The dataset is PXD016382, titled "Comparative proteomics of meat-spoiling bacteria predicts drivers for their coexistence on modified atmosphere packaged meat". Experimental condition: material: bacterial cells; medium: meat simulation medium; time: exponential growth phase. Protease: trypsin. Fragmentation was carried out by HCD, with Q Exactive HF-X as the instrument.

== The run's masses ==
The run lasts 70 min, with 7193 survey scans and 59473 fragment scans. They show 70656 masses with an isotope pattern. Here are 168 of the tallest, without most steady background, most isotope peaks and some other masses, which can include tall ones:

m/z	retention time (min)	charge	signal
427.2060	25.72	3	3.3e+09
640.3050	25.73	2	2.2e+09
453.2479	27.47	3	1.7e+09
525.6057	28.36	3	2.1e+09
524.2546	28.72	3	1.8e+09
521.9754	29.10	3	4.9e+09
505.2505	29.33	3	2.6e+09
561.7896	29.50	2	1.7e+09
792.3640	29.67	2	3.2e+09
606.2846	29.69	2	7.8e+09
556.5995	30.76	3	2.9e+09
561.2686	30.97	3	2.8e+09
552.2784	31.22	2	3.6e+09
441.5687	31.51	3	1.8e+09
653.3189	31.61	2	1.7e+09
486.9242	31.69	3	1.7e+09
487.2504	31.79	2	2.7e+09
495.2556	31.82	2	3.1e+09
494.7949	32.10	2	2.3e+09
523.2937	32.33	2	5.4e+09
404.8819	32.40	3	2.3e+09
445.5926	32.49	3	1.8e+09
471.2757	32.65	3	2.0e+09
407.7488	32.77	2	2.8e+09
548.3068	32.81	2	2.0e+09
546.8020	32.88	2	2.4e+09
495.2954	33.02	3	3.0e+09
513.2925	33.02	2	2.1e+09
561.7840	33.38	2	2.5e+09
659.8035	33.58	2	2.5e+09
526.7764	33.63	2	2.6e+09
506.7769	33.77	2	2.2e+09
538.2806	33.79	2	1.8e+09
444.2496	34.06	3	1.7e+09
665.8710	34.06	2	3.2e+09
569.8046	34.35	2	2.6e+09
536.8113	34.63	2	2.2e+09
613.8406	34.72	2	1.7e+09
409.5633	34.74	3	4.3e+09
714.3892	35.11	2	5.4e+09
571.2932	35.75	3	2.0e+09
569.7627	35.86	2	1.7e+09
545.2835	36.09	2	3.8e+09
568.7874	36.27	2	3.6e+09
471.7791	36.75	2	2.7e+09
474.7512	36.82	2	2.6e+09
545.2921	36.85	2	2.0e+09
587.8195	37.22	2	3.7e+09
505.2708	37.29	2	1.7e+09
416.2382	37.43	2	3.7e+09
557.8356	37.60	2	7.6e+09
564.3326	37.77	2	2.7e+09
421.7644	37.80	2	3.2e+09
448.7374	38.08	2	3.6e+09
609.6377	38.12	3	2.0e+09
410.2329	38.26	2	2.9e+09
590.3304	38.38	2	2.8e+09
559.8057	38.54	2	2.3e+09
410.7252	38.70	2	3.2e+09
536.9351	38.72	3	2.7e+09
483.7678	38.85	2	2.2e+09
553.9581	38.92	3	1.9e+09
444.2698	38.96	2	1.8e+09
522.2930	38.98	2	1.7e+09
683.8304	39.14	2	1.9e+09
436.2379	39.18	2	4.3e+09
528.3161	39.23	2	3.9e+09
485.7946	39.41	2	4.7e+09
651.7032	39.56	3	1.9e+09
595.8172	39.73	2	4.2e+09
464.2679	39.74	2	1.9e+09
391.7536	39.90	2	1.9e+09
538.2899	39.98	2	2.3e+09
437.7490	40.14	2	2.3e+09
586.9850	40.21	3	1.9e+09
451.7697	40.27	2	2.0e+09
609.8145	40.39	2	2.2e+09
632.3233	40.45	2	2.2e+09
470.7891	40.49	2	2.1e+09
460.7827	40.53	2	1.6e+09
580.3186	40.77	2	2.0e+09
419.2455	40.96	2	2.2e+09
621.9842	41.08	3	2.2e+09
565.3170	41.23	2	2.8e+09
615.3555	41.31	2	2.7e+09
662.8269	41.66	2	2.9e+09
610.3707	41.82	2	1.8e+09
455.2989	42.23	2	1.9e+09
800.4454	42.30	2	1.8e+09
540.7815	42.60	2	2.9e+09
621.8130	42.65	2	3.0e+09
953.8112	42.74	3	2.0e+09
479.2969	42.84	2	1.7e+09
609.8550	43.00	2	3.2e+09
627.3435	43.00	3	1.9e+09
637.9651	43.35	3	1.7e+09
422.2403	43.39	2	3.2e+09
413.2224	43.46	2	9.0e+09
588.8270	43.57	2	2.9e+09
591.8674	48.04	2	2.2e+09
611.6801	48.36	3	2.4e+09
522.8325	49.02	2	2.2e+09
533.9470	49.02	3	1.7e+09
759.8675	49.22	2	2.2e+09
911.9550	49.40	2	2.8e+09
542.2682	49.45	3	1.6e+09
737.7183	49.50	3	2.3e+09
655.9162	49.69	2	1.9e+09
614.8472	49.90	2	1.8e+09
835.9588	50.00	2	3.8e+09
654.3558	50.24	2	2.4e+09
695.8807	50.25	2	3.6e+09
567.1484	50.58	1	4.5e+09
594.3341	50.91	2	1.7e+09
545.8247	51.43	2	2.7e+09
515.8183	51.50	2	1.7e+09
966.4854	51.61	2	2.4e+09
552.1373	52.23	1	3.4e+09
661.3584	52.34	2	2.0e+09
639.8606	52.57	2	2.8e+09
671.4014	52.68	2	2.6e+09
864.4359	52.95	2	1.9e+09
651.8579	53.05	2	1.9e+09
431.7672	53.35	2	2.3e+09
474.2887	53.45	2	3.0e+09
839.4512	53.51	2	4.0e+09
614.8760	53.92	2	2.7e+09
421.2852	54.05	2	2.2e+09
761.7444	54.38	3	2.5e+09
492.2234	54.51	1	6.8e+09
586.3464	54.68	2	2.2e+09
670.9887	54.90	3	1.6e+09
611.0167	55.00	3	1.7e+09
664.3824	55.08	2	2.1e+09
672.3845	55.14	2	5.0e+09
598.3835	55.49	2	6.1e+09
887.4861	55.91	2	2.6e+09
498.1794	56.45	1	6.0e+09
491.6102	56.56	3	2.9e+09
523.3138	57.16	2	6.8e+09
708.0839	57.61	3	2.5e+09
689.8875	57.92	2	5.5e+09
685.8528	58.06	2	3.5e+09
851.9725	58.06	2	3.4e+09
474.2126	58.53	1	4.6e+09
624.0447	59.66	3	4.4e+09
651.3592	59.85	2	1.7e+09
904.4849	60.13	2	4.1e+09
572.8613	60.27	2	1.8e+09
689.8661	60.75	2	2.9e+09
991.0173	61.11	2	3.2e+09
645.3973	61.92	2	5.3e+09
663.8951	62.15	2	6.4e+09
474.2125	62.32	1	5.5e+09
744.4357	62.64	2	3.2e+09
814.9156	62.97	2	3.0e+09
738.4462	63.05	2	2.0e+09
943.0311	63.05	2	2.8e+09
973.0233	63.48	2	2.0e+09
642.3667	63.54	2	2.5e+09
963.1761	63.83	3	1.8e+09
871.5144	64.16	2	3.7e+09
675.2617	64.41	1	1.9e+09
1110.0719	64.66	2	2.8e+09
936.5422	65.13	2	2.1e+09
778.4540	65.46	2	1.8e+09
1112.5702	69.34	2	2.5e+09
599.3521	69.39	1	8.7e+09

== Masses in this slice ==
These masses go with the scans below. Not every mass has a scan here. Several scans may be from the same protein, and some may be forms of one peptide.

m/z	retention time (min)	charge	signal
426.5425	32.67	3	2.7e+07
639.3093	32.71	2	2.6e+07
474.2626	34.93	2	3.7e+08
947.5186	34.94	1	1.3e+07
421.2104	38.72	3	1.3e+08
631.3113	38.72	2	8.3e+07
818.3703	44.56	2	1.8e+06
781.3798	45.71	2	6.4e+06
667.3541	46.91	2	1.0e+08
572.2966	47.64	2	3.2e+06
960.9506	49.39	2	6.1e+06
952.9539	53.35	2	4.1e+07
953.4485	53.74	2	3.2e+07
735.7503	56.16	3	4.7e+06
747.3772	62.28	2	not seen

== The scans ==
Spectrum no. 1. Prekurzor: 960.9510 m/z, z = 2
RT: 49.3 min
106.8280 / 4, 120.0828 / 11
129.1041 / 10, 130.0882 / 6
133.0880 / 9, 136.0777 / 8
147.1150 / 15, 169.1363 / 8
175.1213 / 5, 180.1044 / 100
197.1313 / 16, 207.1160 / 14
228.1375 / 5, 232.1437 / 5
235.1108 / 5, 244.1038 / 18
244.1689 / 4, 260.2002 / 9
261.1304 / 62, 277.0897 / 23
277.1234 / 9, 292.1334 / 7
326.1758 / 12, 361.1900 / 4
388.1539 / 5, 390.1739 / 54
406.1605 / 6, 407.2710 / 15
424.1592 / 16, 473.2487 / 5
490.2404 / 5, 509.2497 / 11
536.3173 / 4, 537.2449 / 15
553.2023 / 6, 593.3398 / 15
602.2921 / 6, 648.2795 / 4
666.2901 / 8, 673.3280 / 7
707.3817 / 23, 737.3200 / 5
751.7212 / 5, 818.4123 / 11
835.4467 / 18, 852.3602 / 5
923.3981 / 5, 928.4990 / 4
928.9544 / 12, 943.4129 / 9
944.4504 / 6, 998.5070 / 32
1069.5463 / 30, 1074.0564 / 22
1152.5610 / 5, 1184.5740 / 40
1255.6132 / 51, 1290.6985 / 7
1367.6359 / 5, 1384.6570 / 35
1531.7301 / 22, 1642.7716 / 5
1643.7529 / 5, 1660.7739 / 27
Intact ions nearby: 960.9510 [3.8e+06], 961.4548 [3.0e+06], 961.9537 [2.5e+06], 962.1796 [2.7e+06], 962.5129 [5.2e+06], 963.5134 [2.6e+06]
Fragment matches: 261.1304 b2 | 390.1739 b3 | 1255.6132 y11 | 1184.5740 y10 | 1384.6570 y12 | 998.5070 y8 | 1069.5463 y9 | 1660.7739 y14 | 707.3817 y6 | 277.0897 internal M[+15.9949]E | 1531.7301 y13 | 835.4467 y7 | 197.1313 b2-CH4SO | 424.1592 internal M[+15.9949]EF | 407.2710 y3 | 593.3398 y5 | 147.1150 y1 | 537.2449 b4 | 207.1160 internal AY-CO | 928.9544 p-CH4SO^2 | 326.1758 b3-CH4SO | 509.2497 a4 | 818.4123 y7-NH3 | 120.0828 F immonium | 129.1041 y1-H2O | 277.1234 internal EF | 260.2002 y2 | 666.2901 b5 | 136.0777 Y immonium | 292.1334 internal YQ | 673.3280 b6-CH4SO | 553.2023 internal M[+15.9949]EFE | 130.0882 y1-NH3 | 602.2921 b5-CH4SO | 852.3602 b7 | 473.2487 b4-CH4SO | 1643.7529 y14-NH3 | 1642.7716 y14-H2O | 235.1108 internal AY | 923.3981 b8 | 1367.6359 y12-NH3 | 648.2795 b5-H2O | 536.3173 y4
Rank 1: LM[+15.9949]EFEADAYQNGEFIK
Assignment confidence: secure, 99%
Protein: Alkyl hydroperoxide reductase C (ahpC, A0A2R8A3S0)

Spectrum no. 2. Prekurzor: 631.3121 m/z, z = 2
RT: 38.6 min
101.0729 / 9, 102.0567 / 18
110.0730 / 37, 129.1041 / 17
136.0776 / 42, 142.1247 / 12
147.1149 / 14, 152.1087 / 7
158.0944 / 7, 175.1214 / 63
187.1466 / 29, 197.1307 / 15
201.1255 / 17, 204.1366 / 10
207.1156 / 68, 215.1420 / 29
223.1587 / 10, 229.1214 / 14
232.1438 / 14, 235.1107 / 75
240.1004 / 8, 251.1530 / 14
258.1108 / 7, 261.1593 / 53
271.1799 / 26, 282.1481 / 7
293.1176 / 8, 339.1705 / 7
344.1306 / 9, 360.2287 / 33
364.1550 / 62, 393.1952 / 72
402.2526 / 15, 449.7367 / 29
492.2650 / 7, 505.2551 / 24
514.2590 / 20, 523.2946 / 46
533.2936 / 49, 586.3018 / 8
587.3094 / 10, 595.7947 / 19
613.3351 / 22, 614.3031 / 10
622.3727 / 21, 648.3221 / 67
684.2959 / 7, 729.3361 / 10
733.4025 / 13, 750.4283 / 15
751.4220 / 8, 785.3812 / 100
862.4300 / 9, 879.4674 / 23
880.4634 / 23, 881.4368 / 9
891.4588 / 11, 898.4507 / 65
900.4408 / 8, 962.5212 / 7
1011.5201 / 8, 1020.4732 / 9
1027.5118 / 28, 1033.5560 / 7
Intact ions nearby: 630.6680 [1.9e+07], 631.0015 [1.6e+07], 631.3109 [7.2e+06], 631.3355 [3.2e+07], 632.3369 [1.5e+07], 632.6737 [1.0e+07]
Fragment matches: 785.3812 y7 | 235.1107 b2 | 393.1952 y7^2 | 207.1156 a2 | 648.3221 y6 | 175.1214 y1 | 364.1550 b3 | 533.2936 y5 | 136.0776 Y immonium | 110.0730 H immonium | 449.7367 y8^2 | 1027.5118 y9 | 505.2551 y9-H2O^2 | 880.4634 y8-H2O | 514.2590 y9^2 | 595.7947 y10^2 | 102.0567 E immonium | 402.2526 y4 | 251.1530 internal IH | 232.1438 y2 | 729.3361 b6 | 614.3031 b5 | 223.1587 internal IH-CO | 881.4368 y8-NH3 | 586.3018 a5 | 293.1176 internal YE | 158.0944 y1-NH3
Rank 1: AYEIHDMGIGR
Assignment confidence: secure, 99%
Protein: Alkyl hydroperoxide reductase C (ahpC, A0A2R8A3S0)
Another precursor seems to contribute: LTTTHTNEIEQVYVGGK, charge 3, m/z 630.67; its peaks: 147.1149 y1 | 204.1366 y2 | 215.1420 b2 | 261.1593 y3 | 360.2287 y4 | 523.2946 y5 | 750.4283 y7 | 879.4674 y8 | 1011.5201 b9

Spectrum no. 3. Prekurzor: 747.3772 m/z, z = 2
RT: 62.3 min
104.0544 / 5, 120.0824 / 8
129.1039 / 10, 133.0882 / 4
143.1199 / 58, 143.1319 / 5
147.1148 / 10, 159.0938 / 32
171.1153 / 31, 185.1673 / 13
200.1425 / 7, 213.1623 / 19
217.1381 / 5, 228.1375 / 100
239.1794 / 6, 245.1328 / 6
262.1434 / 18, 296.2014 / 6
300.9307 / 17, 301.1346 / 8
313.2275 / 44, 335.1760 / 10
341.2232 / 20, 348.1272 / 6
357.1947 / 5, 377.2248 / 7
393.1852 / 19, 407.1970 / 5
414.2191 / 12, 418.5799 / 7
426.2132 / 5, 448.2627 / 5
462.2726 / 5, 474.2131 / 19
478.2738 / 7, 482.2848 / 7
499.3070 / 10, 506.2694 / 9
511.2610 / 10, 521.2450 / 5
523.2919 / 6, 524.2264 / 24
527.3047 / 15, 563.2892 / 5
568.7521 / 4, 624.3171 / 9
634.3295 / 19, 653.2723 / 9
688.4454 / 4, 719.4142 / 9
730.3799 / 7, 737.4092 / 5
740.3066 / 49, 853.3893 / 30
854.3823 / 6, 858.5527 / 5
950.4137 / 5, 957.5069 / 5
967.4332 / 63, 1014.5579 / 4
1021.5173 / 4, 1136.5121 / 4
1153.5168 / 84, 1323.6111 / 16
Fragment matches: 228.1375 b3 | 1153.5168 y9 | 967.4332 y8 | 143.1199 a2 | 740.3066 y6 | 313.2275 a4 | 159.0938 W immonium | 171.1153 b2 | 853.3893 y7 | 524.2264 y4 | 341.2232 b4 | 393.1852 y3 | 262.1434 y2 | 527.3047 b5 | 414.2191 internal LWN | 147.1148 y1 | 499.3070 a5 | 129.1039 y1-H2O | 653.2723 y5 | 624.3171 b6-NH3 | 301.1346 internal WN | 200.1425 a3 | 348.1272 internal SEM | 357.1947 internal GLW | 950.4137 y8-NH3 | 737.4092 b7-NH3 | 104.0544 M immonium | 568.7521 y9-NH3^2
Rank 1: GLGLWNLSEMMDK
Assignment confidence: probable, 90%
Protein: Sensor histidine kinase NatK-like C-terminal domain-containing protein (CKN69_12945, A0A5F0N0J1)

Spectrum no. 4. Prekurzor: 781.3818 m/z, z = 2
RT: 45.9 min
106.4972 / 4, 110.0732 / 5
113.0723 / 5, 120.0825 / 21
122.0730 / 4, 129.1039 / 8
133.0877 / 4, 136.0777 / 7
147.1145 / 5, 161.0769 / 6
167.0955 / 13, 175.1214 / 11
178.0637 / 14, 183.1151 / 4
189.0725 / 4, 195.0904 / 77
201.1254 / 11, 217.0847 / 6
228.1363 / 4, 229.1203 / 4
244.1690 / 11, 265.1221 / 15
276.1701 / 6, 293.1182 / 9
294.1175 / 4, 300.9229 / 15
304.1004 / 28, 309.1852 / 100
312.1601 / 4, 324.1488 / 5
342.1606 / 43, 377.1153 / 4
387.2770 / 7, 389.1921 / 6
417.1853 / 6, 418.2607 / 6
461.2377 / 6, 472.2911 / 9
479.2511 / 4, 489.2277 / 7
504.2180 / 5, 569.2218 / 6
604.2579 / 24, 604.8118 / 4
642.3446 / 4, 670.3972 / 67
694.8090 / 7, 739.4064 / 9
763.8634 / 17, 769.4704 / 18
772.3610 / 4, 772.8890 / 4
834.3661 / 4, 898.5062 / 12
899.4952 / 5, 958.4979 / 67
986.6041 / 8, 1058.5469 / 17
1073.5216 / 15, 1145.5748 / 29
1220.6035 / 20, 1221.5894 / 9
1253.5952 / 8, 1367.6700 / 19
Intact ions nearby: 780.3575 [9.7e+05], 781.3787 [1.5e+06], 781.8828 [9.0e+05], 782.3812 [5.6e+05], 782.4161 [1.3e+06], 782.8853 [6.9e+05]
Fragment matches: 670.3972 y6 | 1145.5748 y10 | 304.1004 b3 | 769.4704 y7 | 1058.5469 y9 | 898.5062 y8 | 175.1214 y1 | 472.2911 y4 | 417.1853 b4 | 389.1921 a4 | 276.1701 y2 | 161.0769 a2 | 504.2180 b5 | 189.0725 b2 | 377.1153 internal SC[+57.0215]E
Rank 1: GMDISC[+57.0215]EVPTPVTR
Assignment confidence: secure, 99%
Protein: Sensor histidine kinase NatK-like C-terminal domain-containing protein (CKN69_12945, A0A5F0N0J1)
Another precursor seems to contribute: GHFFDPETEDVIR, charge 2, m/z 781.38; its peaks: 195.0904 b2 | 342.1606 b3 | 387.2770 y3 | 489.2277 b4 | 604.2579 b5 | 958.4979 y8 | 1073.5216 y9 | 1367.6700 y11

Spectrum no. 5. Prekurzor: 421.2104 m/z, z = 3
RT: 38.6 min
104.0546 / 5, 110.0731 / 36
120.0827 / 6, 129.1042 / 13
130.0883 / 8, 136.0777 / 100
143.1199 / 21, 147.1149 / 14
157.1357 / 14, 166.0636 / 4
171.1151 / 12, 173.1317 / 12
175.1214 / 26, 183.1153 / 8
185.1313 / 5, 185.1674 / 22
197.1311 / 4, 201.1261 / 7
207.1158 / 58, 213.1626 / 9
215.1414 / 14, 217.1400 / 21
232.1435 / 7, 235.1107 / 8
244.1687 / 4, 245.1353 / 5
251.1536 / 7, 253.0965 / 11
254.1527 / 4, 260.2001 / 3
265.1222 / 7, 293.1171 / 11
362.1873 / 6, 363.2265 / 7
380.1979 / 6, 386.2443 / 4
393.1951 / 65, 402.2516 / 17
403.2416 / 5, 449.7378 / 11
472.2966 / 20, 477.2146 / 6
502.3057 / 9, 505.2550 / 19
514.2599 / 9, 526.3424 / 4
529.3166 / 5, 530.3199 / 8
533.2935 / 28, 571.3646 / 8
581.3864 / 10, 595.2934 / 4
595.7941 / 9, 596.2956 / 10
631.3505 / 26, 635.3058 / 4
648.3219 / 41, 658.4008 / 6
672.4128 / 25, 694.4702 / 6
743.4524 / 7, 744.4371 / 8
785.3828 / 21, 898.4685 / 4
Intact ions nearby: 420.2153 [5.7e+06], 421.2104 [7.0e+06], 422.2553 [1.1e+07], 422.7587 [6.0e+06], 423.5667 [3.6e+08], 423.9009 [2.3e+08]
Same neutral mass as scan 2, in a different charge state and at about the same time. Shared peaks include that scan's y4, y5, y6, y7, y7^2, y8^2, y9^2 and y10^2.
Fragment matches: 136.0777 Y immonium | 393.1951 y7^2 | 207.1158 a2 | 648.3219 y6 | 110.0731 H immonium | 533.2935 y5 | 175.1214 y1 | 785.3828 y7 | 505.2550 y9-H2O^2 | 402.2516 y4 | 449.7378 y8^2 | 293.1171 internal YE | 253.0965 internal HD | 596.2956 b5-H2O | 514.2599 y9^2 | 595.7941 y10^2 | 235.1107 b2 | 232.1435 y2 | 265.1222 internal YE-CO | 251.1536 internal IH | 362.1873 internal EIH-H2O | 380.1979 internal EIH | 104.0546 M immonium | 898.4685 y8
Rank 1: AYEIHDMGIGR
Assignment confidence: secure, 99%
Protein: Alkyl hydroperoxide reductase C (ahpC, A0A2R8A3S0)
Another precursor seems to contribute: VATVSLPR, charge 2, m/z 421.76; its peaks: 171.1151 b2 | 472.2966 y4 | 571.3646 y5 | 672.4128 y6 | 743.4524 y7

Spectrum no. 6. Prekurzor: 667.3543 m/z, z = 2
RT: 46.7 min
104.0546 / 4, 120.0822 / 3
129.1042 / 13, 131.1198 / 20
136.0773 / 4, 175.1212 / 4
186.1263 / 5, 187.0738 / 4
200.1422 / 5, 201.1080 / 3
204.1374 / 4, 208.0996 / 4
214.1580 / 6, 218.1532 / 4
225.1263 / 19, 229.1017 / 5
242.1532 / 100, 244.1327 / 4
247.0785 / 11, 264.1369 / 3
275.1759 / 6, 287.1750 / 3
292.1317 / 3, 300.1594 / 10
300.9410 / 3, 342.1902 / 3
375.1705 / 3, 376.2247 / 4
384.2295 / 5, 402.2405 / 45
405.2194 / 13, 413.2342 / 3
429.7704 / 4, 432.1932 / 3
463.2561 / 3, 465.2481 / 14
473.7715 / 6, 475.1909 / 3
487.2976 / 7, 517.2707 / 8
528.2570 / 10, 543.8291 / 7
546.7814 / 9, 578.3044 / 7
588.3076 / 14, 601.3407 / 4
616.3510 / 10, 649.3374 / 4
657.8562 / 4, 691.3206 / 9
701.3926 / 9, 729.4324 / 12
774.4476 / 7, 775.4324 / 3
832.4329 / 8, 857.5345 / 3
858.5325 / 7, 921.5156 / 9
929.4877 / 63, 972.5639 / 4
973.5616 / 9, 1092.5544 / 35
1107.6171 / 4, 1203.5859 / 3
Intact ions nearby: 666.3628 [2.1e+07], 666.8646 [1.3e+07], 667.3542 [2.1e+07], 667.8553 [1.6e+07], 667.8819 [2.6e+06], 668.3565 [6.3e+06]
Fragment matches: 242.1532 b2 | 929.4877 y9 | 402.2405 y4 | 1092.5544 y10 | 225.1263 b2-NH3 | 465.2481 y9^2 | 588.3076 y6 | 405.2194 b3 | 129.1042 y1-H2O | 528.2570 internal PMIAD | 300.1594 internal IAD | 701.3926 y7 | 546.7814 y10^2 | 832.4329 y8 | 517.2707 y5 | 214.1580 a2 | 186.1263 y2-H2O | 229.1017 internal PM | 384.2295 y4-H2O | 136.0773 Y immonium | 104.0546 M immonium | 204.1374 y2 | 187.0738 internal AD | 264.1369 internal QY-CO | 292.1317 internal QY | 1203.5859 y11-NH3 | 201.1080 internal PM-CO | 342.1902 internal PMI | 287.1750 y3-H2O
Rank 1: IQYPMIADPTGK
Assignment confidence: secure, 99%
Protein: Alkyl hydroperoxide reductase C (ahpC, A0A2R8A3S0)
Another precursor seems to contribute: MDIDKLEAQIR, charge 2, m/z 666.36; its peaks: 175.1212 y1 | 247.0785 b2 | 475.1909 b4 | 616.3510 y5 | 729.4324 y6 | 857.5345 y7 | 972.5639 y8

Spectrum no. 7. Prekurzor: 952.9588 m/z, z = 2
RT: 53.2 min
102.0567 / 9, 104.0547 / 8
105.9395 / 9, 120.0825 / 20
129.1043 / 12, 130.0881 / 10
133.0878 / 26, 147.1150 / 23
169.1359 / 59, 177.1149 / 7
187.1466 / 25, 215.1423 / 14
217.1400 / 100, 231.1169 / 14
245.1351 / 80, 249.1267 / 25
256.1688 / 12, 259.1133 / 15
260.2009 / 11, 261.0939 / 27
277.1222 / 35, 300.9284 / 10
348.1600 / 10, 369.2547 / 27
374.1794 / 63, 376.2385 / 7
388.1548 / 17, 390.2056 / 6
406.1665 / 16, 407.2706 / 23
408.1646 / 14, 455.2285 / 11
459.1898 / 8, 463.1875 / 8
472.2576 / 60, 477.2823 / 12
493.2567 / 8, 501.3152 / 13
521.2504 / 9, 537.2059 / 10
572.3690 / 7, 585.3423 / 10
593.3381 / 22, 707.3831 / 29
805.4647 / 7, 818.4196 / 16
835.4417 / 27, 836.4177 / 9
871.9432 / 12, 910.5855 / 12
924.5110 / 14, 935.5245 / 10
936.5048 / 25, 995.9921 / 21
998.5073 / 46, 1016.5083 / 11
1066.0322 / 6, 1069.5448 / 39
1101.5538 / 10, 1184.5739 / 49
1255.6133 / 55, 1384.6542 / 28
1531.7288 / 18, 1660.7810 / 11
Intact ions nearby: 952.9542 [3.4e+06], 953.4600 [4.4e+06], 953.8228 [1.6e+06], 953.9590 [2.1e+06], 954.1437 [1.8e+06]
Relative to scan 1, the neutral mass is about 15.98 Da lighter. Recurring here: scan 1's y7, y8, y9, y10, y11, y12, y13 and y14. Moved by the same mass: that scan's b3 to 374.1794, b4 to 521.2504.
Fragment matches: 217.1400 a2 | 245.1351 b2 | 374.1794 b3 | 1255.6133 y11 | 1184.5739 y10 | 998.5073 y8 | 1069.5448 y9 | 277.1222 internal EF | 707.3831 y6 | 1384.6542 y12 | 835.4417 y7 | 261.0939 internal ME | 249.1267 internal EF-CO | 147.1150 y1 | 407.2706 y3 | 593.3381 y5 | 120.0825 F immonium | 1531.7288 y13 | 388.1548 internal EFE-H2O | 406.1665 internal EFE | 818.4196 y7-NH3 | 259.1133 internal EF-H2O | 408.1646 internal MEF | 129.1043 y1-H2O | 260.2009 y2 | 1660.7810 y14 | 130.0881 y1-NH3 | 348.1600 internal FEA | 537.2059 internal MEFE | 521.2504 b4 | 102.0567 E immonium | 104.0547 M immonium | 493.2567 a4 | 463.1875 internal FEAD | 390.2056 internal EFI
Rank 1: LMEFEADAYQNGEFIK
Assignment confidence: secure, 99%
Protein: Alkyl hydroperoxide reductase C (ahpC, A0A2R8A3S0)

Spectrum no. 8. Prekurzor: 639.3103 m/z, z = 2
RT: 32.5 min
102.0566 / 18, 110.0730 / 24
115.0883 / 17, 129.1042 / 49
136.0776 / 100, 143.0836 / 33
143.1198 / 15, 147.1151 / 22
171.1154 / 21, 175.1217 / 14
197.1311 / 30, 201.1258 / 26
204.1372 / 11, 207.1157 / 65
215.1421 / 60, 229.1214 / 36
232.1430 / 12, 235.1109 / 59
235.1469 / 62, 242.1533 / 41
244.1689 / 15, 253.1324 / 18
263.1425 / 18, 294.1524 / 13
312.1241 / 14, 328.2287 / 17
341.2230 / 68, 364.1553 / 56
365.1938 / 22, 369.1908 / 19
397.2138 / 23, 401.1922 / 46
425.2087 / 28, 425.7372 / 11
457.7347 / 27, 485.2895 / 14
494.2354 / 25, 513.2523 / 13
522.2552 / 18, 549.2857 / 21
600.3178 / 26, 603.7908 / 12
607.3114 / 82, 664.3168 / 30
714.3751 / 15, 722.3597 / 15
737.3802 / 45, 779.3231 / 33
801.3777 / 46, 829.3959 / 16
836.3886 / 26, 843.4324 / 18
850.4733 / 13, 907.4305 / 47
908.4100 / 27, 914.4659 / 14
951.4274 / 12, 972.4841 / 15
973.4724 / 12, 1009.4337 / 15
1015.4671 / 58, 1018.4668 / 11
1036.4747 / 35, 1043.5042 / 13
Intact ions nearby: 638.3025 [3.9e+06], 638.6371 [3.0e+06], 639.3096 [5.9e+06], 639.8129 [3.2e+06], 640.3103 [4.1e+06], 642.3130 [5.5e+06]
Against scan 2, the neutral mass is about 16.00 Da heavier. Recurring here: scan 2's b2, b3, y1 and y2. Shifted by that mass, divided by the ion's charge: that scan's y5 to 549.2857, y6 to 664.3168, y7 to 801.3777, y7^2 to 401.1922, y8^2 to 457.7347.
Fragment matches: 136.0776 Y immonium | 607.3114 p-CH4SO^2 | 207.1157 a2 | 235.1109 b2 | 364.1553 b3 | 801.3777 y7 | 401.1922 y7^2 | 737.3802 y7-CH4SO | 664.3168 y6 | 457.7347 y8^2 | 600.3178 y6-CH4SO | 110.0730 H immonium | 549.2857 y5 | 369.1908 y7-CH4SO^2 | 102.0566 E immonium | 522.2552 y9^2 | 914.4659 y8 | 175.1217 y1 | 485.2895 y5-CH4SO | 513.2523 y9-H2O^2 | 1043.5042 y9 | 603.7908 y10^2 | 232.1430 y2 | 425.7372 y8-CH4SO^2
Rank 1: AYEIHDM[+15.9949]GIGR
Assignment confidence: secure, 99%
Protein: Alkyl hydroperoxide reductase C (ahpC, A0A2R8A3S0)

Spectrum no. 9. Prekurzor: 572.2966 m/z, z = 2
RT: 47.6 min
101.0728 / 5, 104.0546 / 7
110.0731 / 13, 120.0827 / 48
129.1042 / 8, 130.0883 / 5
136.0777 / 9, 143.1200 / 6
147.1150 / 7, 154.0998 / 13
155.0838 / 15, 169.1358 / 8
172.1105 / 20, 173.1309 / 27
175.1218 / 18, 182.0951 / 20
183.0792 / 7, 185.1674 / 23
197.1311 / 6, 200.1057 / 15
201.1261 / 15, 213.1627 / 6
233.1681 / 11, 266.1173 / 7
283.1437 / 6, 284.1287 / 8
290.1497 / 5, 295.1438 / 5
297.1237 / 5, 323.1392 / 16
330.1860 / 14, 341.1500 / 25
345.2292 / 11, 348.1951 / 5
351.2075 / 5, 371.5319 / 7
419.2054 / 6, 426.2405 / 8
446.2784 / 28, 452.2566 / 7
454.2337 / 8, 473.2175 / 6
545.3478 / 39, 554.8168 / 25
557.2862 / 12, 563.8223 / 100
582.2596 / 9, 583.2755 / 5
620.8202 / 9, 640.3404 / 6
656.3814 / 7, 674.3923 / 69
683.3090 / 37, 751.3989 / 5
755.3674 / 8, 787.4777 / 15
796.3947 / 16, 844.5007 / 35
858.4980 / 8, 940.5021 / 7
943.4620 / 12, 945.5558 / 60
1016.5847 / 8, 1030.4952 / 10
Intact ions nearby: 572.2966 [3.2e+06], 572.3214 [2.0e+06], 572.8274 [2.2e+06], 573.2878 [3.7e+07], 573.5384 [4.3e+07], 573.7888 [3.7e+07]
Fragment matches: 120.0827 F immonium | 683.3090 y5 | 173.1309 a2 | 175.1218 y1 | 796.3947 y6 | 201.1261 b2 | 330.1860 b3-H2O | 943.4620 y7 | 1030.4952 y8 | 582.2596 y4 | 136.0777 Y immonium | 290.1497 y2 | 348.1951 b3
Rank 1: LSFITYEDR
Assignment confidence: secure, 99%
Protein: Sensor histidine kinase NatK-like C-terminal domain-containing protein (CKN69_12945, A0A5F0N0J1)
Another precursor seems to contribute: QGIHPEYHPVVFMDSTTGFK, charge 4, m/z 573.29; its peaks: 147.1150 y1 | 351.2075 y3 | 452.2566 y4 | 640.3404 y6 | 755.3674 y7

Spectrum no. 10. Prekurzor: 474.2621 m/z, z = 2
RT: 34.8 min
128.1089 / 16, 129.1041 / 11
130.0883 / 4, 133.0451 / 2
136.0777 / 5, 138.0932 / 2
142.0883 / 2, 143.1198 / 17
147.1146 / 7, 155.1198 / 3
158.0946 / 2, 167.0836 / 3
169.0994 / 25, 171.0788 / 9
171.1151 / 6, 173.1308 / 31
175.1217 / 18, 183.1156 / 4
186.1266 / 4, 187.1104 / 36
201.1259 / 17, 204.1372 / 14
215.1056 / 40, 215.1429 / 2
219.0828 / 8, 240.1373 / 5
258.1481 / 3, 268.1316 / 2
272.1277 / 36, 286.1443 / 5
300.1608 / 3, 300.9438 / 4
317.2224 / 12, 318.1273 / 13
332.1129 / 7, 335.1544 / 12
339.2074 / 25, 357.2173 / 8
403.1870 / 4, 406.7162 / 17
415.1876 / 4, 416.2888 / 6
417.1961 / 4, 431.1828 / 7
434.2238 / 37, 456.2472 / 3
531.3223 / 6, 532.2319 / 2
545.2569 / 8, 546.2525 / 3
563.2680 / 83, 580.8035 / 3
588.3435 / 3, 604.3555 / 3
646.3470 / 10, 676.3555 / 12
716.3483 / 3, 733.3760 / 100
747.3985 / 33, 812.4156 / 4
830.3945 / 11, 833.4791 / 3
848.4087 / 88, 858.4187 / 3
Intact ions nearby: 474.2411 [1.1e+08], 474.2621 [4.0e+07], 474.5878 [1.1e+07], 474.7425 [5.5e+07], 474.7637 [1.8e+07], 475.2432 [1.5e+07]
Fragment matches: 187.1104 y2-NH3 | 747.3985 y7 | 173.1308 a2 | 201.1259 b2 | 204.1372 y2 | 317.2224 y3 | 129.1041 y1-H2O | 646.3470 y6 | 431.1828 internal TDDV | 147.1146 y1 | 332.1129 internal TDD | 416.2888 y4 | 531.3223 y5 | 183.1156 b2-H2O | 186.1266 y2-H2O | 130.0883 y1-NH3 | 532.2319 b5
Rank 1: VTTDDVLGK
Assignment confidence: secure, 99%
Protein: Alkyl hydroperoxide reductase C (ahpC, A0A2R8A3S0)
Another precursor seems to contribute: VDGLEVC[+57.0215]R, charge 2, m/z 474.24; its peaks: 175.1217 y1 | 215.1056 b2 | 272.1277 b3 | 335.1544 y2 | 434.2238 y3 | 563.2680 y4 | 676.3555 y5 | 733.3760 y6 | 848.4087 y7

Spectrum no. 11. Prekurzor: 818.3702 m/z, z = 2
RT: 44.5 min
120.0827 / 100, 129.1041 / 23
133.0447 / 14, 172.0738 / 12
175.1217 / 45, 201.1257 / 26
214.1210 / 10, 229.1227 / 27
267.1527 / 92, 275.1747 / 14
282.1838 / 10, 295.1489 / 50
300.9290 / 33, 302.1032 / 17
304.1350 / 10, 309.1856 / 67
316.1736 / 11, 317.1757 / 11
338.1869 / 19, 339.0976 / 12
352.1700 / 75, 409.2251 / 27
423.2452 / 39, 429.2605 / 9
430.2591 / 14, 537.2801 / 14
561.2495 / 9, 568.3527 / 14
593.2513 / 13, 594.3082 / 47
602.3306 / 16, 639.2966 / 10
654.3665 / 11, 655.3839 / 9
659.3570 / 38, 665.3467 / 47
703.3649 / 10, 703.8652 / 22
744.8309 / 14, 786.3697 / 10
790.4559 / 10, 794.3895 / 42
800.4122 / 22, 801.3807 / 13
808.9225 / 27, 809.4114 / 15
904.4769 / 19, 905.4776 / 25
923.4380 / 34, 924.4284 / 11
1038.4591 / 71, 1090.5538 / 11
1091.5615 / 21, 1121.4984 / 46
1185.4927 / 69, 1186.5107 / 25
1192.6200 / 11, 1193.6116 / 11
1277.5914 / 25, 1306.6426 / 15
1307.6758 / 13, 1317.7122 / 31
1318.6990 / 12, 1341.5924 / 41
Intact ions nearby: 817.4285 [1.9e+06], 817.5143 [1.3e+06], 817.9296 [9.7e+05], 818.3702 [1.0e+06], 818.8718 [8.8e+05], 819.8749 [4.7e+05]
Fragment matches: 120.0827 F immonium | 267.1527 a2 | 352.1700 b3 | 1038.4591 y9 | 1185.4927 y10 | 295.1489 b2 | 594.3082 y5 | 665.3467 y6 | 1121.4984 y10-CH4SO | 175.1217 y1 | 794.3895 y7 | 1341.5924 y12 | 923.4380 y8 | 409.2251 y3 | 1277.5914 y12-CH4SO | 338.1869 y2 | 744.8309 y13^2 | 537.2801 y4 | 593.2513 y10^2 | 786.3697 p-CH4SO^2 | 304.1350 internal GVM[+15.9949]
Rank 1: FFGVM[+15.9949]DEEAGQAYR
Assignment confidence: secure, 99%
Protein: Alkyl hydroperoxide reductase C (ahpC, A0A2R8A3S0)

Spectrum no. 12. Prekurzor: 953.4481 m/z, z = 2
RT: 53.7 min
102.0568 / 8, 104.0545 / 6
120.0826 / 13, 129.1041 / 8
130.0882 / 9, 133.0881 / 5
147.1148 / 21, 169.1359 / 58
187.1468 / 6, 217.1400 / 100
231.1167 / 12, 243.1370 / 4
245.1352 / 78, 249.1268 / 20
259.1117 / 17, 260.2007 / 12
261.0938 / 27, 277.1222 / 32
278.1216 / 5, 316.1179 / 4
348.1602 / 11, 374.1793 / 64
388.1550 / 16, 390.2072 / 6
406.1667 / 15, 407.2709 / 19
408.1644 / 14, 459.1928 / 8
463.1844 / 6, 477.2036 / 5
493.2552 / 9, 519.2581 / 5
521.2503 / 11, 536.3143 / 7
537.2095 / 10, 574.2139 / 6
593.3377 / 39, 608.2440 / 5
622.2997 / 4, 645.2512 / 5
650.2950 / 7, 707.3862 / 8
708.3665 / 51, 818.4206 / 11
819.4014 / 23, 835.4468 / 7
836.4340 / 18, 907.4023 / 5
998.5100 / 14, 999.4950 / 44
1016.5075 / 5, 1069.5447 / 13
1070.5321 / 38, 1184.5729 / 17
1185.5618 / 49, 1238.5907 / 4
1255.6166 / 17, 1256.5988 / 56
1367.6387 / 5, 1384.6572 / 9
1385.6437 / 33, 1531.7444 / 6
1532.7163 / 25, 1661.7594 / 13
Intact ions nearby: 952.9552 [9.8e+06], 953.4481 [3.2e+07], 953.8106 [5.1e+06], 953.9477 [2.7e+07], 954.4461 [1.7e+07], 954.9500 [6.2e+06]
Relative to scan 7, the neutral mass is about 0.98 Da heavier. Shared peaks include scan 7's b2, b3, b4, y1, y2, y3 and y5. Shifted by that mass: scan 7's y6 to 708.3665, y7 to 836.4340, y8 to 999.4950, y9 to 1070.5321, y10 to 1185.5618.
Fragment matches: 217.1400 a2 | 245.1352 b2 | 374.1793 b3 | 1256.5988 y11 | 708.3665 y6 | 1185.5618 y10 | 999.4950 y8 | 593.3377 y5 | 1070.5321 y9 | 1385.6437 y12 | 277.1222 internal EF | 261.0938 internal ME | 1532.7163 y13 | 819.4014 y7-NH3 | 147.1148 y1 | 249.1268 internal EF-CO | 407.2709 y3 | 836.4340 y7 | 259.1117 internal EF-H2O | 388.1550 internal EFE-H2O | 406.1667 internal EFE | 408.1644 internal MEF | 1661.7594 y14 | 120.0826 F immonium | 260.2007 y2 | 348.1602 internal FEA | 818.4206 y7-H2O | 521.2503 b4 | 537.2095 internal MEFE | 130.0882 y1-NH3 | 493.2552 a4 | 129.1041 y1-H2O | 102.0568 E immonium | 536.3143 y4 | 650.2950 b5 | 390.2072 internal EFI | 104.0545 M immonium | 1367.6387 y12-H2O | 477.2036 internal EFEA | 907.4023 b8 | 1238.5907 y11-H2O | 316.1179 internal EAD | 622.2997 a5
Rank 1: LMEFEADAYQN[+0.9840]GEFIK
Assignment confidence: secure, 99%
Protein: Alkyl hydroperoxide reductase C (ahpC, A0A2R8A3S0)

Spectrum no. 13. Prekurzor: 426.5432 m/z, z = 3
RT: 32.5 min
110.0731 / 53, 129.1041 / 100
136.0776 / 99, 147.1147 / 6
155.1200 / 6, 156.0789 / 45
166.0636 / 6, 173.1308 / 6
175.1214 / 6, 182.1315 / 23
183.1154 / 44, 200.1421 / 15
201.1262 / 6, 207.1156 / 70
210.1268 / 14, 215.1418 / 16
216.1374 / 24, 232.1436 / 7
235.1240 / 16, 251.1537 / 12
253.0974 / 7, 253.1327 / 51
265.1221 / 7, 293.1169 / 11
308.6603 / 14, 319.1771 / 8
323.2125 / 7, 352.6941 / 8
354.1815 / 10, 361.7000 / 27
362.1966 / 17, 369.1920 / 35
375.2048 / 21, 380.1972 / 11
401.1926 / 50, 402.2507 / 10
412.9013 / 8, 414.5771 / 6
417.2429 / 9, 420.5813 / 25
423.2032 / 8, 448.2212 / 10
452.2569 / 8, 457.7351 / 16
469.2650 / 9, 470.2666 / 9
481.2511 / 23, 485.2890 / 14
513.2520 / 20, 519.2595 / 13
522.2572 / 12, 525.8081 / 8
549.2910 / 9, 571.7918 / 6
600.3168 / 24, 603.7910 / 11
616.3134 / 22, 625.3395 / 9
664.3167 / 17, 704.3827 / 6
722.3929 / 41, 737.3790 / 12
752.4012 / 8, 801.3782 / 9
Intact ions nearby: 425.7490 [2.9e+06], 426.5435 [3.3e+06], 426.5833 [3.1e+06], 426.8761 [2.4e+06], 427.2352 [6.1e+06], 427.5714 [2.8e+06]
Same neutral mass as scan 8, in a different charge state and at about the same time. Shared peaks include scan 8's y2, y5, y6, y7, y7^2, y8^2, y9^2 and y10^2.
Fragment matches: 136.0776 Y immonium | 207.1156 a2 | 110.0731 H immonium | 401.1926 y7^2 | 369.1920 y7-CH4SO^2 | 600.3168 y6-CH4SO | 513.2520 y9-H2O^2 | 664.3167 y6 | 457.7351 y8^2 | 485.2890 y5-CH4SO | 522.2572 y9^2 | 737.3790 y7-CH4SO | 380.1972 internal EIH | 603.7910 y10^2 | 402.2507 y4 | 801.3782 y7 | 549.2910 y5 | 232.1436 y2 | 175.1214 y1 | 571.7918 y10-CH4SO^2
Rank 1: AYEIHDM[+15.9949]GIGR
Assignment confidence: secure, 99%
Protein: Alkyl hydroperoxide reductase C (ahpC, A0A2R8A3S0)

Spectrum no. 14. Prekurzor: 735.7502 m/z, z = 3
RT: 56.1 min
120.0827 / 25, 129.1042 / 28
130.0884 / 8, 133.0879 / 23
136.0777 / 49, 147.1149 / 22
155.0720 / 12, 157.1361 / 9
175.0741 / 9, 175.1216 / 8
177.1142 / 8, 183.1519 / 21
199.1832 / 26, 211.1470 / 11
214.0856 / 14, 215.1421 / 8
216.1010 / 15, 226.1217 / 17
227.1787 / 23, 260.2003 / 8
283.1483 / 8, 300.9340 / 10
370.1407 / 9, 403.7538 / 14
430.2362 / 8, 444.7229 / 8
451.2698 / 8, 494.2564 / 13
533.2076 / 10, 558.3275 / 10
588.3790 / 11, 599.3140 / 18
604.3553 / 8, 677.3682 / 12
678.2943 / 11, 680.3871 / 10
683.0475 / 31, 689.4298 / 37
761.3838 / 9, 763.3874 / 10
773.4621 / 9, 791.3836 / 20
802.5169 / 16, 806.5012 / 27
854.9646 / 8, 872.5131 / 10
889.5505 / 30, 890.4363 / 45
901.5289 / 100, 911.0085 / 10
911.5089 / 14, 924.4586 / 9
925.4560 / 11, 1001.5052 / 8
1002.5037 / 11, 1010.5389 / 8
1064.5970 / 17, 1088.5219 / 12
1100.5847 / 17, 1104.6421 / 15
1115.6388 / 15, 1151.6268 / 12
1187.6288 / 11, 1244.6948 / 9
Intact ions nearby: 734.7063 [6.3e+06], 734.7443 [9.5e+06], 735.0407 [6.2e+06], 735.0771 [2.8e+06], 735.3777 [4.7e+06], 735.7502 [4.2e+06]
Fragment matches: 136.0777 Y immonium | 689.4298 y6 | 889.5505 y8 | 129.1042 y1-H2O | 120.0827 F immonium | 147.1149 y1 | 791.3836 b6 | 1100.5847 b9 | 802.5169 y7 | 1104.6421 y10 | 494.2564 b8^2 | 588.3790 y5 | 1187.6288 b10 | 678.2943 b5 | 872.5131 y8-NH3 | 763.3874 a6 | 283.1483 a2 | 260.2003 y2 | 130.0884 y1-NH3 | 430.2362 internal QSIT
Rank 1: YFTEHIVPISQSITTNLIK selected as M+1
Assignment confidence: secure, 98%
Protein: Sensor histidine kinase NatK-like C-terminal domain-containing protein (CKN69_12945, A0A5F0N0J1)

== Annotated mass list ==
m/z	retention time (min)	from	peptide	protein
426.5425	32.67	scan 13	AYEIHDM[+15.9949]GIGR	ahpC
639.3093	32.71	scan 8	AYEIHDM[+15.9949]GIGR	ahpC
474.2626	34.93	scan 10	VTTDDVLGK	ahpC
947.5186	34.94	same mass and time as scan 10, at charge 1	VTTDDVLGK	ahpC
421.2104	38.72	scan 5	AYEIHDMGIGR	ahpC
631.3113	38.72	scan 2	AYEIHDMGIGR	ahpC
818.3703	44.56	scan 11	FFGVM[+15.9949]DEEAGQAYR	ahpC
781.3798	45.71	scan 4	GMDISC[+57.0215]EVPTPVTR	Sensor histidine kinase NatK-like C-terminal domain-containing protein (A0A5F0N0J1)
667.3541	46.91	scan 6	IQYPMIADPTGK	ahpC
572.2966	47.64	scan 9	LSFITYEDR	Sensor histidine kinase NatK-like C-terminal domain-containing protein (A0A5F0N0J1)
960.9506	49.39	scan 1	LM[+15.9949]EFEADAYQNGEFIK	ahpC
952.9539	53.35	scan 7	LMEFEADAYQNGEFIK	ahpC
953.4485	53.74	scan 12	LMEFEADAYQN[+0.9840]GEFIK	ahpC
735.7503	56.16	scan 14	YFTEHIVPISQSITTNLIK selected as M+1	Sensor histidine kinase NatK-like C-terminal domain-containing protein (A0A5F0N0J1)
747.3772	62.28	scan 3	GLGLWNLSEMMDK	Sensor histidine kinase NatK-like C-terminal domain-containing protein (A0A5F0N0J1)

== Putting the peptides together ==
- Scans 1, 2, 5, 6, 7, 8, 10, 11, 12 and 13: 5 peptides of Alkyl hydroperoxide reductase C (ahpC, A0A2R8A3S0). These scans cover residues 8-32, 92-103, 107-120 and 133-143 of its 187 residues.
- Scans 3, 4, 9 and 14: 4 peptides of Sensor histidine kinase NatK-like C-terminal domain-containing protein (CKN69_12945, A0A5F0N0J1). These scans cover residues 275-293, 320-333, 366-374 and 406-418 of its 446 residues.